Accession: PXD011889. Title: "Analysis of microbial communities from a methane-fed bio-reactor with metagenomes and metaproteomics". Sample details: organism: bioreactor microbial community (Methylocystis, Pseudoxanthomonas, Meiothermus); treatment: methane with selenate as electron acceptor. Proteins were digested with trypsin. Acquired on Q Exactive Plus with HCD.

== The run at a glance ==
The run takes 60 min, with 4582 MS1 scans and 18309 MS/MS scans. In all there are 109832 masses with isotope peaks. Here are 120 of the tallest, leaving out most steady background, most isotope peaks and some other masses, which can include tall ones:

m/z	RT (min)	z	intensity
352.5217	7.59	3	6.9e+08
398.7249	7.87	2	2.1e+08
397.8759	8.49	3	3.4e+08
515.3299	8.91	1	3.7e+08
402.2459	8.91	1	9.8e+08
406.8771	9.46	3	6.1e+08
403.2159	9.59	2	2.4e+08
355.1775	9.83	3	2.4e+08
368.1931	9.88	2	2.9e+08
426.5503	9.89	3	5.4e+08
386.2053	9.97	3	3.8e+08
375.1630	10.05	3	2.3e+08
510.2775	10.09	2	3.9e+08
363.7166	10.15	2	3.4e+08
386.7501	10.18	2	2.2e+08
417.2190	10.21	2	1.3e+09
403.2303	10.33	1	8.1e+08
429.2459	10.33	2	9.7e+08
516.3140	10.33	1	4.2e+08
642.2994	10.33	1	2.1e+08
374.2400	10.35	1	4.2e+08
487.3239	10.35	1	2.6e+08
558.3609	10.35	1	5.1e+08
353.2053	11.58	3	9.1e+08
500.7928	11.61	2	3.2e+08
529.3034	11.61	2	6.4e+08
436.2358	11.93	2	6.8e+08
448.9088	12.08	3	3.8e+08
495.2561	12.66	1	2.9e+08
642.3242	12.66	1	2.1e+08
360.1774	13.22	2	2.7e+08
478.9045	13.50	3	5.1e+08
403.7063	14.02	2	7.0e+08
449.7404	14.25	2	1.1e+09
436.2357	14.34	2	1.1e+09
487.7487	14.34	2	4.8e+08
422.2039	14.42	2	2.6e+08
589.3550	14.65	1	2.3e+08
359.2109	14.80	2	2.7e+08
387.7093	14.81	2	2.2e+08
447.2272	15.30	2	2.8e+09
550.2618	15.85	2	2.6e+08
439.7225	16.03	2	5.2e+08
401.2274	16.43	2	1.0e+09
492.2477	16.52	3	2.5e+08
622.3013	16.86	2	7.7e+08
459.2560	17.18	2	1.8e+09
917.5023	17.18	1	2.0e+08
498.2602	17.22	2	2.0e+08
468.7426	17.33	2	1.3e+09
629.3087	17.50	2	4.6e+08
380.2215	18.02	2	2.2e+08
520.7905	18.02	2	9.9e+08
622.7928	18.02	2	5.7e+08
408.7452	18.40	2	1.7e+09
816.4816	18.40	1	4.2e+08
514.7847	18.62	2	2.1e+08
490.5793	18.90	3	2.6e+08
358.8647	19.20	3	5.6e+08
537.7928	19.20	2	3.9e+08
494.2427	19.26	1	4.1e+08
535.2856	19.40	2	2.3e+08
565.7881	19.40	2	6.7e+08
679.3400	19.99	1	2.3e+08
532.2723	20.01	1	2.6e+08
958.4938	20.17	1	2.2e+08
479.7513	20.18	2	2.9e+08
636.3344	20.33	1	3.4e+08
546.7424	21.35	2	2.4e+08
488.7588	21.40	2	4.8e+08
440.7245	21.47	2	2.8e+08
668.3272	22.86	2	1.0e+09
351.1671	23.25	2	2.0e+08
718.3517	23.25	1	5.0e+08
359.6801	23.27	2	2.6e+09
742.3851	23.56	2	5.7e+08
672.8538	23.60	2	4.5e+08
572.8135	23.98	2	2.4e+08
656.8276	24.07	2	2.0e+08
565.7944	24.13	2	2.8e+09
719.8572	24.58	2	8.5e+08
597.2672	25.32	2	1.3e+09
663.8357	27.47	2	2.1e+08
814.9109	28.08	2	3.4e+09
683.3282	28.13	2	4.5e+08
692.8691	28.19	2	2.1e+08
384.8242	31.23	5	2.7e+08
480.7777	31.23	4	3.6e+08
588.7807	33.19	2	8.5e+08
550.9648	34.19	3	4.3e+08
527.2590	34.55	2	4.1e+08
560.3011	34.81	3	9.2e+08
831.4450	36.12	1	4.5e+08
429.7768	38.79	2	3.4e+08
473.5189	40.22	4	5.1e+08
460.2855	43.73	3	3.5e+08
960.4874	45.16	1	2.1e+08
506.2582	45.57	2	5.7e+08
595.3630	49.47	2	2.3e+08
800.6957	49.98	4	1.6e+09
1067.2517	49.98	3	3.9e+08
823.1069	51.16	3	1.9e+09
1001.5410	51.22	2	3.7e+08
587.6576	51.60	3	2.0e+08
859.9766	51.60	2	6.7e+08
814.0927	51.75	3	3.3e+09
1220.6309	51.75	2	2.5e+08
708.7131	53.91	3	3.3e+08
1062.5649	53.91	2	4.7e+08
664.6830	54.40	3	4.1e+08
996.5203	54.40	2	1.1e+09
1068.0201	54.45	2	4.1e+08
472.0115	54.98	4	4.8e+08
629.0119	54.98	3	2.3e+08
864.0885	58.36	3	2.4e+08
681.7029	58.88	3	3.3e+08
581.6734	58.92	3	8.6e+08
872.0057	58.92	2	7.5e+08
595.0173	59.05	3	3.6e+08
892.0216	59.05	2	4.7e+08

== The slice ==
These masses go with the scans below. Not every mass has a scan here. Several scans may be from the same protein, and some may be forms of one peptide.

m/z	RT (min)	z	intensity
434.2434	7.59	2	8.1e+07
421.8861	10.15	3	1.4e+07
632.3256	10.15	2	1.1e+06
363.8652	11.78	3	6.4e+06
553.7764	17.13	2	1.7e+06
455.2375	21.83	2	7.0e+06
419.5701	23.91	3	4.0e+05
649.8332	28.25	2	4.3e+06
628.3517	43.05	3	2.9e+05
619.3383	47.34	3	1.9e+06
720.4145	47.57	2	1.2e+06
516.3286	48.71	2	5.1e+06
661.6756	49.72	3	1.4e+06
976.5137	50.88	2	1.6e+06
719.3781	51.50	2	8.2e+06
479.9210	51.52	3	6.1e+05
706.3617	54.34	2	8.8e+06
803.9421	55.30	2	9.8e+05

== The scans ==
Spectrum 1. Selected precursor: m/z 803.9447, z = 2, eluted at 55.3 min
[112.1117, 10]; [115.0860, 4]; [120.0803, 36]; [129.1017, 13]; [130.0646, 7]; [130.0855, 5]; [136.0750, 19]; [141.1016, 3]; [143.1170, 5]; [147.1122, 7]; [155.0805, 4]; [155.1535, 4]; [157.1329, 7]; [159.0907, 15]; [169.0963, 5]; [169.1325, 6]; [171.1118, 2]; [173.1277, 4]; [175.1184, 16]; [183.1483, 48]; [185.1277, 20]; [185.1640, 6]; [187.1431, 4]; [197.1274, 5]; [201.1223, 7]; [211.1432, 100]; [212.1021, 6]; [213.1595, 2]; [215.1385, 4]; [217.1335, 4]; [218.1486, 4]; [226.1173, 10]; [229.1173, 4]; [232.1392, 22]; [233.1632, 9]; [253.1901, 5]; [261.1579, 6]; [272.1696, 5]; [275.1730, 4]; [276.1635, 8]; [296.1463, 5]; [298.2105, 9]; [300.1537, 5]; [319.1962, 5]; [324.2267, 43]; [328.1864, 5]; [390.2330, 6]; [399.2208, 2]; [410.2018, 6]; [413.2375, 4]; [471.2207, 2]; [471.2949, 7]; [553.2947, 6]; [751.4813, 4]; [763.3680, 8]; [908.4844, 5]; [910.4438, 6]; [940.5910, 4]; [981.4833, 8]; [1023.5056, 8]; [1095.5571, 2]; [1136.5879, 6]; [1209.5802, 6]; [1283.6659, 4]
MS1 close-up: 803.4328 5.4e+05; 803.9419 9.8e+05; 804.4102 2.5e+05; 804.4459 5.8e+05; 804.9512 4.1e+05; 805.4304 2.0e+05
Annotation: a1 (112.1117) | immonium F (120.0803) | y1-H2O (129.1017) | y1-NH3 (130.0855) | immonium Y (136.0750) | y1 (147.1122) | int AL-CO (157.1329) | a2 (183.1483) | int AL (185.1277) | y2-NH3 (201.1223) | b2 (211.1432) | y2 (218.1486) | int ID (229.1173) | int LF-CO (233.1632) | int LF (261.1579) | y3 (319.1962) | b3 (324.2267) | y4 (390.2330) | b4 (471.2949) | y5 (553.2947) | y9 (908.4844) | y10 (1023.5056) | y11 (1136.5879) | y12 (1283.6659)
ID: [+26.0157]-IALFIDGANLYATAK
Conf.: good, 90%

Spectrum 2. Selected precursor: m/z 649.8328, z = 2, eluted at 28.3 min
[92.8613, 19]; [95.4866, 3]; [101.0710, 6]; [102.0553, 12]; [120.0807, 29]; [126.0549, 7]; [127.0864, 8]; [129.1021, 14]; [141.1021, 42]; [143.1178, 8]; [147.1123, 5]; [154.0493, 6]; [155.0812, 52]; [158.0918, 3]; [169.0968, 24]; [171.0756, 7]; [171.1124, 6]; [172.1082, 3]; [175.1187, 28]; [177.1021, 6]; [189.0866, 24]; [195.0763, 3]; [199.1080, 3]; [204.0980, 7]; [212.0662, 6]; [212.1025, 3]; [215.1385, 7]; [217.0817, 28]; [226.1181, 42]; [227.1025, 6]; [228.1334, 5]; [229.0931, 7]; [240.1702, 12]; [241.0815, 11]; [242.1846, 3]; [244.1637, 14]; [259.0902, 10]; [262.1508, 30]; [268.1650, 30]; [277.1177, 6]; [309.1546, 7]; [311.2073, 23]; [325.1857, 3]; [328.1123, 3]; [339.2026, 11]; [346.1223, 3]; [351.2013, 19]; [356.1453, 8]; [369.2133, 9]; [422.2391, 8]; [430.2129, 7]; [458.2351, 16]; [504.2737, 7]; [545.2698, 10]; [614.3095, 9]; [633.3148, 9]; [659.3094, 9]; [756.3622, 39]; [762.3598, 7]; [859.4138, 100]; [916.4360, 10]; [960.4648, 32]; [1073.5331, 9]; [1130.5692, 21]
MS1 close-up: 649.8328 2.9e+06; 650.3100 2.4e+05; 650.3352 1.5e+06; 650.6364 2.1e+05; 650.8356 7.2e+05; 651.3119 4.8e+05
Annotation: immonium E (102.0553) | int PG-CO (127.0864) | a2 (141.1021) | int GL-CO (143.1178) | int PG (155.0812) | y1-NH3 (158.0918) | b2 (169.0968) | int GL (171.1124) | y1 (175.1187) | int ES-CO (189.0866) | int TP (199.1080) | int LT (215.1385) | int ES (217.0817) | b3 (226.1181) | int PE (227.1025) | int EE-H2O (241.0815) | int EE (259.0902) | y2 (262.1508) | int PGL (268.1650) | a4 (311.2073) | b4 (339.2026) | int PEE (356.1453) | int PGLT (369.2133) | b5-H2O (422.2391) | y7^2 (430.2129) | y4 (504.2737) | y11^2 (614.3095) | y5 (633.3148) | y6 (762.3598) | y7 (859.4138) | y8 (960.4648) | y9 (1073.5331) | y10 (1130.5692)
ID: APGLTPEELESR
Conf.: firm, 99%

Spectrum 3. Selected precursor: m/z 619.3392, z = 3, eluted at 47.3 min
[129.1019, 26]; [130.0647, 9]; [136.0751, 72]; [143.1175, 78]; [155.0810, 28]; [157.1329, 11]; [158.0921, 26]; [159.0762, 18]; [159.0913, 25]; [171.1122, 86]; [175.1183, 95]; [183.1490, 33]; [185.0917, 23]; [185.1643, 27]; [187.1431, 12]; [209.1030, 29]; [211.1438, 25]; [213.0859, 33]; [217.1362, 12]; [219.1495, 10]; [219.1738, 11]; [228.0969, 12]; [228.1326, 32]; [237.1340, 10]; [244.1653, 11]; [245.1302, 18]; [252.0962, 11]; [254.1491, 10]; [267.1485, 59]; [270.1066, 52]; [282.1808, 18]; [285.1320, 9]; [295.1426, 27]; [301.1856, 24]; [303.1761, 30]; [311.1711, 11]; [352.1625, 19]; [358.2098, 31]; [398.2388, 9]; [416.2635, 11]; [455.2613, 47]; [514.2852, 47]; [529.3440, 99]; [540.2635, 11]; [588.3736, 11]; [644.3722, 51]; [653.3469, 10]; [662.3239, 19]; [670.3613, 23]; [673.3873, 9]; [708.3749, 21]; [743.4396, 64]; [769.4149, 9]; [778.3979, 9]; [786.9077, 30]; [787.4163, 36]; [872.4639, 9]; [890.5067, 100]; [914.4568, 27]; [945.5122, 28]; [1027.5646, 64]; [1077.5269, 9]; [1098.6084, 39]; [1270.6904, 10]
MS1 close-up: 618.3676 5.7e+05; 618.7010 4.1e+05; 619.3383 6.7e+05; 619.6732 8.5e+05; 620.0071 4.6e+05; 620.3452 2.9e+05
Annotation: a2 (143.1175) | y1-NH3 (158.0921) | int GT (159.0762) | b2 (171.1122) | y1 (175.1183) | int AH (209.1030) | int GLG (228.1326) | int HF (285.1320) | y3 (303.1761) | y4 (416.2635) | y9^2 (514.2852) | y5 (529.3440) | y6 (644.3722) | y13-H2O^2 (670.3613) | y7 (743.4396) | y16-NH3^2 (778.3979) | y16^2 (786.9077) | y16^2 isotope (787.4163) | y8 (890.5067) | y9 (1027.5646) | y10 (1098.6084) | y12 (1270.6904)
ID: LGLGTGSTAAHFVDLLGAR
Conf.: firm, 99%

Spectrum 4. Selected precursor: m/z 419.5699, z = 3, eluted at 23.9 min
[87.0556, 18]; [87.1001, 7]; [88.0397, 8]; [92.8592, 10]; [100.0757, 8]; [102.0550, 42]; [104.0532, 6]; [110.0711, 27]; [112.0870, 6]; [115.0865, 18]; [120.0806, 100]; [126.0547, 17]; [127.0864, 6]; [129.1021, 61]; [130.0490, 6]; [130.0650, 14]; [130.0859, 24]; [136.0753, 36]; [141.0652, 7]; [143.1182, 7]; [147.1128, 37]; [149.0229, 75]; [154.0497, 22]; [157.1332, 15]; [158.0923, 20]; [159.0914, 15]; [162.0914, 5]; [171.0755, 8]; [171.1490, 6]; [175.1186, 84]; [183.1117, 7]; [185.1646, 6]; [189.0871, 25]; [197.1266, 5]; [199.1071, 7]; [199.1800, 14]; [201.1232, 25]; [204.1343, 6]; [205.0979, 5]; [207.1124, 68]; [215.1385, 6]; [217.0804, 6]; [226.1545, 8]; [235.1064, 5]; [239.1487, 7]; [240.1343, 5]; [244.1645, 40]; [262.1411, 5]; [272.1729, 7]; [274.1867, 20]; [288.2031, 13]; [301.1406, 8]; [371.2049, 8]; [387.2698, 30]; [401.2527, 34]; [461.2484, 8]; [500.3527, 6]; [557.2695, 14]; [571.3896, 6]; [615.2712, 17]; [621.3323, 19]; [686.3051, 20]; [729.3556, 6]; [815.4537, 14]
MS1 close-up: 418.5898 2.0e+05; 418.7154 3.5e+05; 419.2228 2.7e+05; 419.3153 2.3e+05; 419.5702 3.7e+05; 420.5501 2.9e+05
Annotation: immonium D (88.0397) | immonium E (102.0550) | immonium R-NH3 (112.0870) | b2-NH3^2 (120.0806) | y1-NH3 (158.0923) | y1 (175.1186) | b2-NH3 (239.1487) | y2 (274.1867) | b3 (371.2049) | y3 (387.2698) | y4 (500.3527) | b5 (557.2695) | y5 (571.3896) | b6 (686.3051)
ID: VRDGEEALLVR
Conf.: firm, 99%

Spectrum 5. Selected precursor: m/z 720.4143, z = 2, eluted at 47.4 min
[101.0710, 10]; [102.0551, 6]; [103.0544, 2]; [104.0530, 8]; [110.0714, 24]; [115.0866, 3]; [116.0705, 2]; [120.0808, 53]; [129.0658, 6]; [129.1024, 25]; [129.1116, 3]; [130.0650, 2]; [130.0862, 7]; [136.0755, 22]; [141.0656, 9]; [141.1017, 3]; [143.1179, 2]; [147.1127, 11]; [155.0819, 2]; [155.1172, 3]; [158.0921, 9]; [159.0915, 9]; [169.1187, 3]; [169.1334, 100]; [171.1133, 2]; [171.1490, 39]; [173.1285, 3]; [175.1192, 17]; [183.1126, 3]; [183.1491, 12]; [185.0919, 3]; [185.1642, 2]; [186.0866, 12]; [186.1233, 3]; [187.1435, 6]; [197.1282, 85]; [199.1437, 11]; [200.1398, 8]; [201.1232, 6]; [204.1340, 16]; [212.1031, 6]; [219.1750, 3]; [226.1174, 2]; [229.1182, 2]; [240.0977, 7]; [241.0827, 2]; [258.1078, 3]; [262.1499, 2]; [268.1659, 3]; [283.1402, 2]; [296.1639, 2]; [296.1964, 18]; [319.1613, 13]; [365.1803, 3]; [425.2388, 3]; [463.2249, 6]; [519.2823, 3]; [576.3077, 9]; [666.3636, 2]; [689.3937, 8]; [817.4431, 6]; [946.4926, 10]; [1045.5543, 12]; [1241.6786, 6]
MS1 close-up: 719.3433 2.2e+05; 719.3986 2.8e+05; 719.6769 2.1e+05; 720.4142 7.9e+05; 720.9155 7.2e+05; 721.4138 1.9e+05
Annotation: immonium Q (101.0710) | immonium E (102.0551) | immonium R (129.1116) | y1-NH3 (158.0921) | a2 (171.1490) | y1 (175.1192) | b2 (199.1437) | y2 (262.1499) | b3 (296.1964) | int PVVE (425.2388) | y4 (463.2249) | y5 (576.3077) | y6 (689.3937) | y7 (817.4431) | y8 (946.4926) | y9 (1045.5543) | y11 (1241.6786)
ID: VVPVVEQLINSSR
Conf.: firm, 99%

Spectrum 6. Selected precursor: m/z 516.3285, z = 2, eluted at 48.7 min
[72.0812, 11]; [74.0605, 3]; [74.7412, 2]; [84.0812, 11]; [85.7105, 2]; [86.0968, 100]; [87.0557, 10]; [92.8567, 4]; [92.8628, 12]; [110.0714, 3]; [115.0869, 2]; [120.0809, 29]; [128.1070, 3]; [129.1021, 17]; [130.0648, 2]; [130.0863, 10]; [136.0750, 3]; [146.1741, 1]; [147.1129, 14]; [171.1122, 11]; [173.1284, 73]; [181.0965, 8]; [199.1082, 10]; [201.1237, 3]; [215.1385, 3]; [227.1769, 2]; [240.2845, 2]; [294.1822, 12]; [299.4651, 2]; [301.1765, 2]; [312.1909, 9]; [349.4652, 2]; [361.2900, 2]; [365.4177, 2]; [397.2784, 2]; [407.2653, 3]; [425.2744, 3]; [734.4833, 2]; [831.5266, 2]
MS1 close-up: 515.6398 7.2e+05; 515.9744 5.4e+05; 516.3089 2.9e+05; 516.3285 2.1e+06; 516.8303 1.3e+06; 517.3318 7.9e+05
Annotation: immonium T (74.0605) | immonium K-NH3 (84.0812) | immonium L/I (86.0968) | immonium F (120.0809) | y1-H2O (129.1021) | y1-NH3 (130.0863) | y1 (147.1129) | int PT-CO (171.1122) | a2 (173.1284) | int PT-H2O (181.0965) | int PT (199.1082) | b2 (201.1237) | int TL (215.1385) | int LI (227.1769) | y2 (294.1822) | int IPT (312.1909) | y3 (407.2653) | int IPTL (425.2744) | y6 (734.4833) | y7 (831.5266)
ID: SIPTLIIFK
Conf.: speculative, 30%
Other contenders: SIPTIILFK (speculative, 30%); SIPTLILFK (speculative, 30%)

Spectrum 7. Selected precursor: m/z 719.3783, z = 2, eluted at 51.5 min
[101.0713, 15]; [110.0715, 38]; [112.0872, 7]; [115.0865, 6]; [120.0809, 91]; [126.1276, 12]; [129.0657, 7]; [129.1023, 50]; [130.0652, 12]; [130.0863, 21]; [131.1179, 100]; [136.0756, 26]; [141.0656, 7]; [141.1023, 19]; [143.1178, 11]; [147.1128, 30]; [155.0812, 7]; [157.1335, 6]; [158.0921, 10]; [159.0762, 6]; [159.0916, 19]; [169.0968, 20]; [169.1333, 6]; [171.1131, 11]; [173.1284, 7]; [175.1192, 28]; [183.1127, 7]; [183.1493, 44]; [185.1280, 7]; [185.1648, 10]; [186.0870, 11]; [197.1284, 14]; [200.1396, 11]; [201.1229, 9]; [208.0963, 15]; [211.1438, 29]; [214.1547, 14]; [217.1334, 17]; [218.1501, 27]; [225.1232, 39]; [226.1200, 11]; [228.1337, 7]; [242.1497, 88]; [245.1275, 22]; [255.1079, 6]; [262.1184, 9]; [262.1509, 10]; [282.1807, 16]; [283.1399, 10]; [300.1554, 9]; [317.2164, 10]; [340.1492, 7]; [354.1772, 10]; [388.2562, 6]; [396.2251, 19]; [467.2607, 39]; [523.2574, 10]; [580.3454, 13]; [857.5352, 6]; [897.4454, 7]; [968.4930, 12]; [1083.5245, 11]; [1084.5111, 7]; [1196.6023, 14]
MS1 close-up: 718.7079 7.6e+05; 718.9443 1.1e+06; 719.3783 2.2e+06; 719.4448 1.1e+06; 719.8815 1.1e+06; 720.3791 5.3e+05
Annotation: immonium Q (101.0713) | immonium R-NH3 (112.0872) | immonium F (120.0809) | y1-NH3 (158.0921) | y1 (175.1192) | a2 (214.1547) | b2-NH3 (225.1232) | b2 (242.1497) | y2-NH3 (245.1275) | y2 (262.1509) | int LDA (300.1554) | y4 (523.2574) | y7 (897.4454) | y8 (968.4930) | y9 (1083.5245) | y10 (1196.6023)
ID: IQLDAFNIFNSR
Conf.: firm, 99%

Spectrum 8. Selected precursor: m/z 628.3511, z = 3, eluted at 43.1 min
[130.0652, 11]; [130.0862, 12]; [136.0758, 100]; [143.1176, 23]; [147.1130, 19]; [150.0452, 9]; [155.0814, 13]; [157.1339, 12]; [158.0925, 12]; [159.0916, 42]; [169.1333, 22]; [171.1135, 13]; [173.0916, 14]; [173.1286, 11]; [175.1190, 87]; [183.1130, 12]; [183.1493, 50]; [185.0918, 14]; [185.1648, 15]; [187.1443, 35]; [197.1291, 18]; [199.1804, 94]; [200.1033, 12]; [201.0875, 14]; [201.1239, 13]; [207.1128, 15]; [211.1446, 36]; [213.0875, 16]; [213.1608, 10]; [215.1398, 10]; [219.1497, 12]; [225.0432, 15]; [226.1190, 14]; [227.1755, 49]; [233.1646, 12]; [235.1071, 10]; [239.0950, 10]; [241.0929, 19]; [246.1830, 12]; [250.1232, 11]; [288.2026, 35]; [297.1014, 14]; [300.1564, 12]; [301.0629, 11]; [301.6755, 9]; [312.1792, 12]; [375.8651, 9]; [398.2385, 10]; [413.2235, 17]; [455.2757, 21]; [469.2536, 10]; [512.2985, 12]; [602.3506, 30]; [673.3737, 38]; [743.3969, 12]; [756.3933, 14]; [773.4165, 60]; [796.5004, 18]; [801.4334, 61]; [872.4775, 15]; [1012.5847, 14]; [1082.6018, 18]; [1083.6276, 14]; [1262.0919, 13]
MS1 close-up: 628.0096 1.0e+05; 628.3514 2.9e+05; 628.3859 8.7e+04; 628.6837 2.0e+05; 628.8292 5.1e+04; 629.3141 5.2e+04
Annotation: y1-NH3 (158.0925) | y1 (175.1190) | y3^2 (207.1128) | b5^2 (301.6755) | y2 (312.1792) | y3 (413.2235) | b4 (455.2757) | y4 (512.2985) | b5 (602.3506) | b6 (673.3737) | y6-NH3 (756.3933) | y6 (773.4165) | b7 (801.4334) | y7 (872.4775) | y9 (1082.6018)
ID: RGQLFAQPLVNFVTHR
Conf.: firm, 99%

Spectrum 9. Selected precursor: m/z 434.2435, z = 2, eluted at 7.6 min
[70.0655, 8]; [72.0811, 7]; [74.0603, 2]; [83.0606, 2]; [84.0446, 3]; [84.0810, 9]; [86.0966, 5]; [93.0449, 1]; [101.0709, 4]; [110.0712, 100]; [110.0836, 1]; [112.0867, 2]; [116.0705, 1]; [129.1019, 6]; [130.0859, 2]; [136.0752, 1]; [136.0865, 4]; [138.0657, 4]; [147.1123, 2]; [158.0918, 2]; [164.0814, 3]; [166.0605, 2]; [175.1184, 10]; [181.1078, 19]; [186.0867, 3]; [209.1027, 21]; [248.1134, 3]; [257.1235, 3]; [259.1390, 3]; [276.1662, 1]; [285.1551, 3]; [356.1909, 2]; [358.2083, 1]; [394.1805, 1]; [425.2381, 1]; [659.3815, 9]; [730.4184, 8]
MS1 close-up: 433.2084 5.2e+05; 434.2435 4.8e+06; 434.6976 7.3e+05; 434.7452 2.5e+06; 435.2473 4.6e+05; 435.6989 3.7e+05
Annotation: immonium V (72.0811) | immonium T (74.0603) | immonium Q-NH3 (84.0446) | immonium Q (101.0709) | immonium H (110.0712) | immonium R-NH3 (112.0867) | y1-NH3 (158.0918) | y1 (175.1184) | a2 (181.1078) | int GQ (186.0867) | b2 (209.1027) | b3-H2O (248.1134) | int AGQ (257.1235) | y2-NH3 (259.1390) | y2 (276.1662) | int GQV (285.1551) | int AGQV (356.1909) | y3-NH3 (358.2083) | b4 (394.1805) | p-H2O^2 (425.2381) | y6 (659.3815) | y7 (730.4184)
ID: HAGQVVTR
Conf.: firm, 99%

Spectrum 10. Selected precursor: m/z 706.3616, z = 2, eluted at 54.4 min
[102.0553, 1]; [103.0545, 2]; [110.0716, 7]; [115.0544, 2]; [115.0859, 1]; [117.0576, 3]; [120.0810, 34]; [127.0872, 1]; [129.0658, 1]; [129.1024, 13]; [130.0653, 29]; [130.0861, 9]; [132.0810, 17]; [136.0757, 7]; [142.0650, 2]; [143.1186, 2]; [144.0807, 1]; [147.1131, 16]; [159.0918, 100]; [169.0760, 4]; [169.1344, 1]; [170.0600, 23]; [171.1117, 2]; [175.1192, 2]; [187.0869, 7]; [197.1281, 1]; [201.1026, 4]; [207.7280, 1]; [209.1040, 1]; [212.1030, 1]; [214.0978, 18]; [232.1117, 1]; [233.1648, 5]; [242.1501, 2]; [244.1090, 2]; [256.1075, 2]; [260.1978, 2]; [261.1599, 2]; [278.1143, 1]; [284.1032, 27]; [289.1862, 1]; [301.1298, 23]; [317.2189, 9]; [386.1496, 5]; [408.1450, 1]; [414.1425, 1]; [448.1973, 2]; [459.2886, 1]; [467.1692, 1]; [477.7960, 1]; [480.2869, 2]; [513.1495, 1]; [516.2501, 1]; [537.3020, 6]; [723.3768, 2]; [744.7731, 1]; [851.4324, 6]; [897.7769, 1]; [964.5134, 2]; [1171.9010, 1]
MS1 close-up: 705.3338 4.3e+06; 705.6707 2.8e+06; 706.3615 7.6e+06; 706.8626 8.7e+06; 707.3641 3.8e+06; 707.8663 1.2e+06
Annotation: immonium F (120.0810) | int GA (129.0658) | y1-H2O (129.1024) | y1-NH3 (130.0861) | immonium Y (136.0757) | int LG-CO (143.1186) | y1 (147.1131) | immonium W (159.0918) | int LG (171.1117) | int FL-CO (233.1648) | int LGA (242.1501) | int WG (244.1090) | y2 (260.1978) | int FL (261.1599) | int GYG (278.1143) | b2-NH3 (284.1032) | b2 (301.1298) | y3 (317.2189) | b3 (448.1973) | y4 (480.2869) | y5 (537.3020) | y6 (723.3768) | y8 (851.4324) | y9 (964.5134)
ID: WNFLGAWGYGLK
Conf.: firm, 99%

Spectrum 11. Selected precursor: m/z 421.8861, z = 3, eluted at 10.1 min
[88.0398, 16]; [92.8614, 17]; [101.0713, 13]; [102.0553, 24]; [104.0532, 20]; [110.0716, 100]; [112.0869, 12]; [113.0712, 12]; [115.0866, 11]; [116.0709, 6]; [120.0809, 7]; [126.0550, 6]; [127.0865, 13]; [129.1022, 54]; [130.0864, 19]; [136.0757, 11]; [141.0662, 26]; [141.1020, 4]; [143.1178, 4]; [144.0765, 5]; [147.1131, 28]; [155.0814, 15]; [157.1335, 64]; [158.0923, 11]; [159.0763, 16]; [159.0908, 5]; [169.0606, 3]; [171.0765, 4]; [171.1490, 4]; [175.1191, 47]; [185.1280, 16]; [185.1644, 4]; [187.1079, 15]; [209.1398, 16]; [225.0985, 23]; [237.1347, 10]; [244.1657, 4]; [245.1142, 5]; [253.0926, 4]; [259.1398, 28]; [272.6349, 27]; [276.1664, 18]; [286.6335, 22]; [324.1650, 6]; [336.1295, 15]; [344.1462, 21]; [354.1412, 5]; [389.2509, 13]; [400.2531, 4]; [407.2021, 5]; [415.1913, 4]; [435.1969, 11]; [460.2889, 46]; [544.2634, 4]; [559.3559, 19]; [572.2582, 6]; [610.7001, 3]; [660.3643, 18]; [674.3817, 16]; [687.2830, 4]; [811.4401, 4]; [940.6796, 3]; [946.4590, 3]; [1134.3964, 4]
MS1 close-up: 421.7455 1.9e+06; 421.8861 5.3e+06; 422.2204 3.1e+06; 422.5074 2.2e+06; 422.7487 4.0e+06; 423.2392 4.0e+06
Annotation: immonium D (88.0398) | a1 (102.0553) | immonium H (110.0716) | immonium R-NH3 (112.0869) | int AI-CO (157.1335) | y1-NH3 (158.0923) | y1 (175.1191) | int AI (185.1280) | int HV-CO (209.1398) | int SH (225.0985) | int HV (237.1347) | int HD (253.0926) | y2-NH3 (259.1398) | y2 (276.1664) | b5-H2O^2 (286.6335) | int SHV (324.1650) | b3-H2O (336.1295) | b6-H2O^2 (344.1462) | b3 (354.1412) | y3 (389.2509) | b4-H2O (435.1969) | y4 (460.2889) | y5 (559.3559) | b5-H2O (572.2582) | y6 (674.3817) | b6-H2O (687.2830) | y7 (811.4401)
ID: ESHVHDVAITR
Conf.: firm, 99%

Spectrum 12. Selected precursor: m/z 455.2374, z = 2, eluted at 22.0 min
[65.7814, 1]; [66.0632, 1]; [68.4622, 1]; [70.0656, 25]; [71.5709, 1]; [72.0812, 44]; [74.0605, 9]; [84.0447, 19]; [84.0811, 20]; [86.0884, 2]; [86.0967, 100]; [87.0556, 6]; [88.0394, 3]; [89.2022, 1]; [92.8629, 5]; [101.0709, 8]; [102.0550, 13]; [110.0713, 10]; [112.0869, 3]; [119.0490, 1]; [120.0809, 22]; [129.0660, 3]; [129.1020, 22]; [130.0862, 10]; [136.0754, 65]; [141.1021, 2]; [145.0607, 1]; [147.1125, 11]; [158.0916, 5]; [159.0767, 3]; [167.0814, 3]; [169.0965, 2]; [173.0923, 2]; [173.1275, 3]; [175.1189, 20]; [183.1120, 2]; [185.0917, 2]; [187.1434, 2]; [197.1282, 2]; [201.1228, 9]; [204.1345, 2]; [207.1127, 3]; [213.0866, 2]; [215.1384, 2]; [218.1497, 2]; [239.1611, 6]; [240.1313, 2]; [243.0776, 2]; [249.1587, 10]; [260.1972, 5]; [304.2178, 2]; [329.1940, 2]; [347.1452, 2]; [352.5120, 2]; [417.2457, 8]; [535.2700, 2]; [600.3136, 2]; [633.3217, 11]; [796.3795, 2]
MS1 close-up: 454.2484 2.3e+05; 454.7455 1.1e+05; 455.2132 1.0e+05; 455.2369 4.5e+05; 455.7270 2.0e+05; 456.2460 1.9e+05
Annotation: nothing assigned
ID: unidentified

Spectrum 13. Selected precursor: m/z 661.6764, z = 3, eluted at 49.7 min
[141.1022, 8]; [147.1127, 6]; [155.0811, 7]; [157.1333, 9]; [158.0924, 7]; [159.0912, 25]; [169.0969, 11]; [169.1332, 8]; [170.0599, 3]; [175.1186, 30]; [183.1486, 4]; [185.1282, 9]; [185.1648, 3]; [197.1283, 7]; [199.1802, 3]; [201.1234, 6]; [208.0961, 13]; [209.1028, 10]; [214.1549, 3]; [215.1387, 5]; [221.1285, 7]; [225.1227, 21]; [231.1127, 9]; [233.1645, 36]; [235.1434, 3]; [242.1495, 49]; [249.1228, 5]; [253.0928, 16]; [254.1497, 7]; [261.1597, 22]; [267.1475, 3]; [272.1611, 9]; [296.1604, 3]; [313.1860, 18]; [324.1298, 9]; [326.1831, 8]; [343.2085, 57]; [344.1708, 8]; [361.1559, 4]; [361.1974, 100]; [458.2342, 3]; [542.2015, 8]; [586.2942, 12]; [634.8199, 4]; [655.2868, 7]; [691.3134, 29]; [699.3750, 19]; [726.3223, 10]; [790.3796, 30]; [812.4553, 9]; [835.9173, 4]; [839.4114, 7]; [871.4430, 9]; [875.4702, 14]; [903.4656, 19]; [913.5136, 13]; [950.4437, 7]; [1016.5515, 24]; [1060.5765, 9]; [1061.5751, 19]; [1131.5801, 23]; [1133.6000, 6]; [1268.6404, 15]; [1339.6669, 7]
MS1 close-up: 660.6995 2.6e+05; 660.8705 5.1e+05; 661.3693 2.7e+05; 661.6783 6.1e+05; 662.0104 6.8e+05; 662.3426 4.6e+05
Annotation: int AL-CO (157.1333) | y1-NH3 (158.0924) | immonium W (159.0912) | y1 (175.1186) | int AL (185.1282) | int LS (201.1234) | int AH (209.1028) | a2 (214.1549) | b2-NH3 (225.1227) | b2 (242.1495) | int HD (253.0928) | int ALS-H2O (254.1497) | int ALS (272.1611) | b3-NH3 (296.1604) | b3 (313.1860) | int AHD (324.1298) | y2-NH3 (344.1708) | y2 (361.1974) | y10^2 (634.8199) | y5 (691.3134) | y6 (790.3796) | y14^2 (835.9173) | y15^2 (871.4430) | y7 (903.4656) | b9-NH3 (950.4437) | y8 (1016.5515) | y9 (1131.5801) | y10 (1268.6404) | y11 (1339.6669)
ID: LQALSMAHDLLVSQDWR
Conf.: firm, 99%

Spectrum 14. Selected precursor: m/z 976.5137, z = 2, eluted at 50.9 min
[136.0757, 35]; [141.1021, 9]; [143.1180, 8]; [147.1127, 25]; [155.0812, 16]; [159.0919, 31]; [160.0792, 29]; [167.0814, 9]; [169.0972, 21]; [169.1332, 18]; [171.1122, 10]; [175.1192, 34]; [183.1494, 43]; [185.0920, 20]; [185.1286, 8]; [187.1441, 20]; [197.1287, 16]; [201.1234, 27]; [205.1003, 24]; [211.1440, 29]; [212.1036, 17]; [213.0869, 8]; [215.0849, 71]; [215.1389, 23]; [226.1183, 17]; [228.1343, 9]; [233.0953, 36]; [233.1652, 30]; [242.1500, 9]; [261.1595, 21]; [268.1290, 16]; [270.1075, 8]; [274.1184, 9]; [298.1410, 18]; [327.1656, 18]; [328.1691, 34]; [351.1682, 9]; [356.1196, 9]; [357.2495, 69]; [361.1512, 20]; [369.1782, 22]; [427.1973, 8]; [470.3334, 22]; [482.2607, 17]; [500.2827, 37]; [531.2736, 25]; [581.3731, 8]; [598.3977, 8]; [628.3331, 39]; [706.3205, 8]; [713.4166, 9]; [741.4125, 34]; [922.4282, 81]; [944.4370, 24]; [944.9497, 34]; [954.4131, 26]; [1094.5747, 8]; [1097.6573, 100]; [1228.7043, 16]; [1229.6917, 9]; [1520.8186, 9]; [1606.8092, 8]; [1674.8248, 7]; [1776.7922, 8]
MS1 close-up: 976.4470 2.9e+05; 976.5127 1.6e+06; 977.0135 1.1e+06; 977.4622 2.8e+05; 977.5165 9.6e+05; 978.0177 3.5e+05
Annotation: y1 (147.1127) | a2 (205.1003) | b2-H2O (215.0849) | b2 (233.0953) | b3-H2O (328.1691) | y3 (357.2495) | y4 (470.3334) | y5 (598.3977) | int PSTTLQ (628.3331) | b7-H2O (706.3205) | y10 (1097.6573) | y11 (1228.7043) | b16-H2O (1674.8248)
ID: MTLSGSFMPSTTLQLPIK
Conf.: good, 90%

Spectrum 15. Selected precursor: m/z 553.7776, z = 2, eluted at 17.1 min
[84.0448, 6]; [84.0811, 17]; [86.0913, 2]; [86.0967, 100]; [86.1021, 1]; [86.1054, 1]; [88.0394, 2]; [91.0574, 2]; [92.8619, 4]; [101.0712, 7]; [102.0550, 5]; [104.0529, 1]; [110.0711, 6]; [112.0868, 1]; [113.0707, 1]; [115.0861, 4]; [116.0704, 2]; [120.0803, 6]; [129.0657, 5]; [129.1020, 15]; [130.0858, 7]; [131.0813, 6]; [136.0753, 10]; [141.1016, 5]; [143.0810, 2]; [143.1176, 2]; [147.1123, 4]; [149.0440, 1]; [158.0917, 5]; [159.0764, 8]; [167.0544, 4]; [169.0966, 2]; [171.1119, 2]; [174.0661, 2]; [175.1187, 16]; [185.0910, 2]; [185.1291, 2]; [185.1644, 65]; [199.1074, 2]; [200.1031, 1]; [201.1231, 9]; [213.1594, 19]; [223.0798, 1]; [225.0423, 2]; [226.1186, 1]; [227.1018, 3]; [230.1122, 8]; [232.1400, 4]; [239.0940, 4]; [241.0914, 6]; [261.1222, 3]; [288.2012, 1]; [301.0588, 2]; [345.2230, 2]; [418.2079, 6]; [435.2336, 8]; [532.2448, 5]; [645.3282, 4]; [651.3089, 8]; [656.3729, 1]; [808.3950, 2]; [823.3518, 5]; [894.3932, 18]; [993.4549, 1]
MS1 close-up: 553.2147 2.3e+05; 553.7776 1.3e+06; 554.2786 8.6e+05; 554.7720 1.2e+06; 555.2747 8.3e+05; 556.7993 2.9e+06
Annotation: immonium E-H2O (84.0448) | immonium L/I (86.0967) | immonium D (88.0394) | int AG-CO (101.0712) | immonium E (102.0550) | immonium R-NH3 (112.0868) | int AG (129.0657) | immonium Y (136.0753) | int VA-CO (143.1176) | y1-NH3 (158.0917) | int VA (171.1119) | y1 (175.1187) | a2 (185.1644) | int EP-CO (199.1074) | b2 (213.1594) | int EP (227.1018) | int PY (261.1222) | y3-NH3 (418.2079) | y3 (435.2336) | y5 (651.3089) | y7 (823.3518) | y8 (894.3932) | y9 (993.4549)
ID: LVAGDSEPYR
Conf.: good, 85%

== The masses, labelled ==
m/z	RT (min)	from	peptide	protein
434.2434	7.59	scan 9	HAGQVVTR	DNA-binding response regulator (A0A9W6GVS0)
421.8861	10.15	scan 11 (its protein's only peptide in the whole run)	ESHVHDVAITR	a variant or close relative of guaB (rests on one peptide)
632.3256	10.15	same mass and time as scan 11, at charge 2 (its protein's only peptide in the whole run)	ESHVHDVAITR	a variant or close relative of guaB (rests on one peptide)
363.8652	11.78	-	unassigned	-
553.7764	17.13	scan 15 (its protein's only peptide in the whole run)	LVAGDSEPYR	ubiE (rests on one peptide)
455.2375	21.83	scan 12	unassigned	-
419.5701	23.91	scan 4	VRDGEEALLVR	Cation efflux system protein (A0A9W6LSR3)
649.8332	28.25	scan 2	APGLTPEELESR	Cation efflux system protein (A0A9W6LSR3)
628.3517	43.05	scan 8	RGQLFAQPLVNFVTHR	Uncharacterized protein (A0A9W6GSW3)
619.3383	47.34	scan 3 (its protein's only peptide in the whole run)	LGLGTGSTAAHFVDLLGAR	rpiA (rests on one peptide)
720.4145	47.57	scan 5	VVPVVEQLINSSR	TolC family protein (A0A3G8MDD3)
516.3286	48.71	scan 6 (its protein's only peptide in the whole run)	SIPTLIIFK (I or L uncertain)	Thioredoxin (A0A9W6GRQ8) (rests on one peptide)
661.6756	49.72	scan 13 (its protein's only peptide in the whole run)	LQALSMAHDLLVSQDWR	Blue-light-activated histidine kinase (A0A9W6GS98) (rests on one peptide)
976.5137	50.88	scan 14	MTLSGSFMPSTTLQLPIK	TolC family protein (A0A3G8MDD3)
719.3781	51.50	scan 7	IQLDAFNIFNSR	TonB-dependent receptor (A0A3G8M1A0)
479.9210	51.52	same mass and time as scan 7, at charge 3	IQLDAFNIFNSR	TonB-dependent receptor (A0A3G8M1A0)
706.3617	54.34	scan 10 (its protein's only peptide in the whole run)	WNFLGAWGYGLK	Sulfate ABC transporter substrate-binding protein (A0A9W6GSH0) (rests on one peptide)
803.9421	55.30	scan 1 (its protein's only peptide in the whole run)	[+26.0157]-IALFIDGANLYATAK	NYN domain-containing protein (A0A9W6LT91) (rests on one peptide)

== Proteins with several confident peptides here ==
- Scans 2 and 4: 2 peptides of Cation efflux system protein (LMG27198_29570, A0A9W6LSR3, Methylocystis echinoides). These scans cover residues 53-64 and 220-230 of its 1037 residues.
- Scans 5 and 14: 2 peptides of TolC family protein (EHO51_18570, A0A3G8MDD3, Methylocystis rosea). These scans cover residues 123-140 and 386-398 of its 467 residues.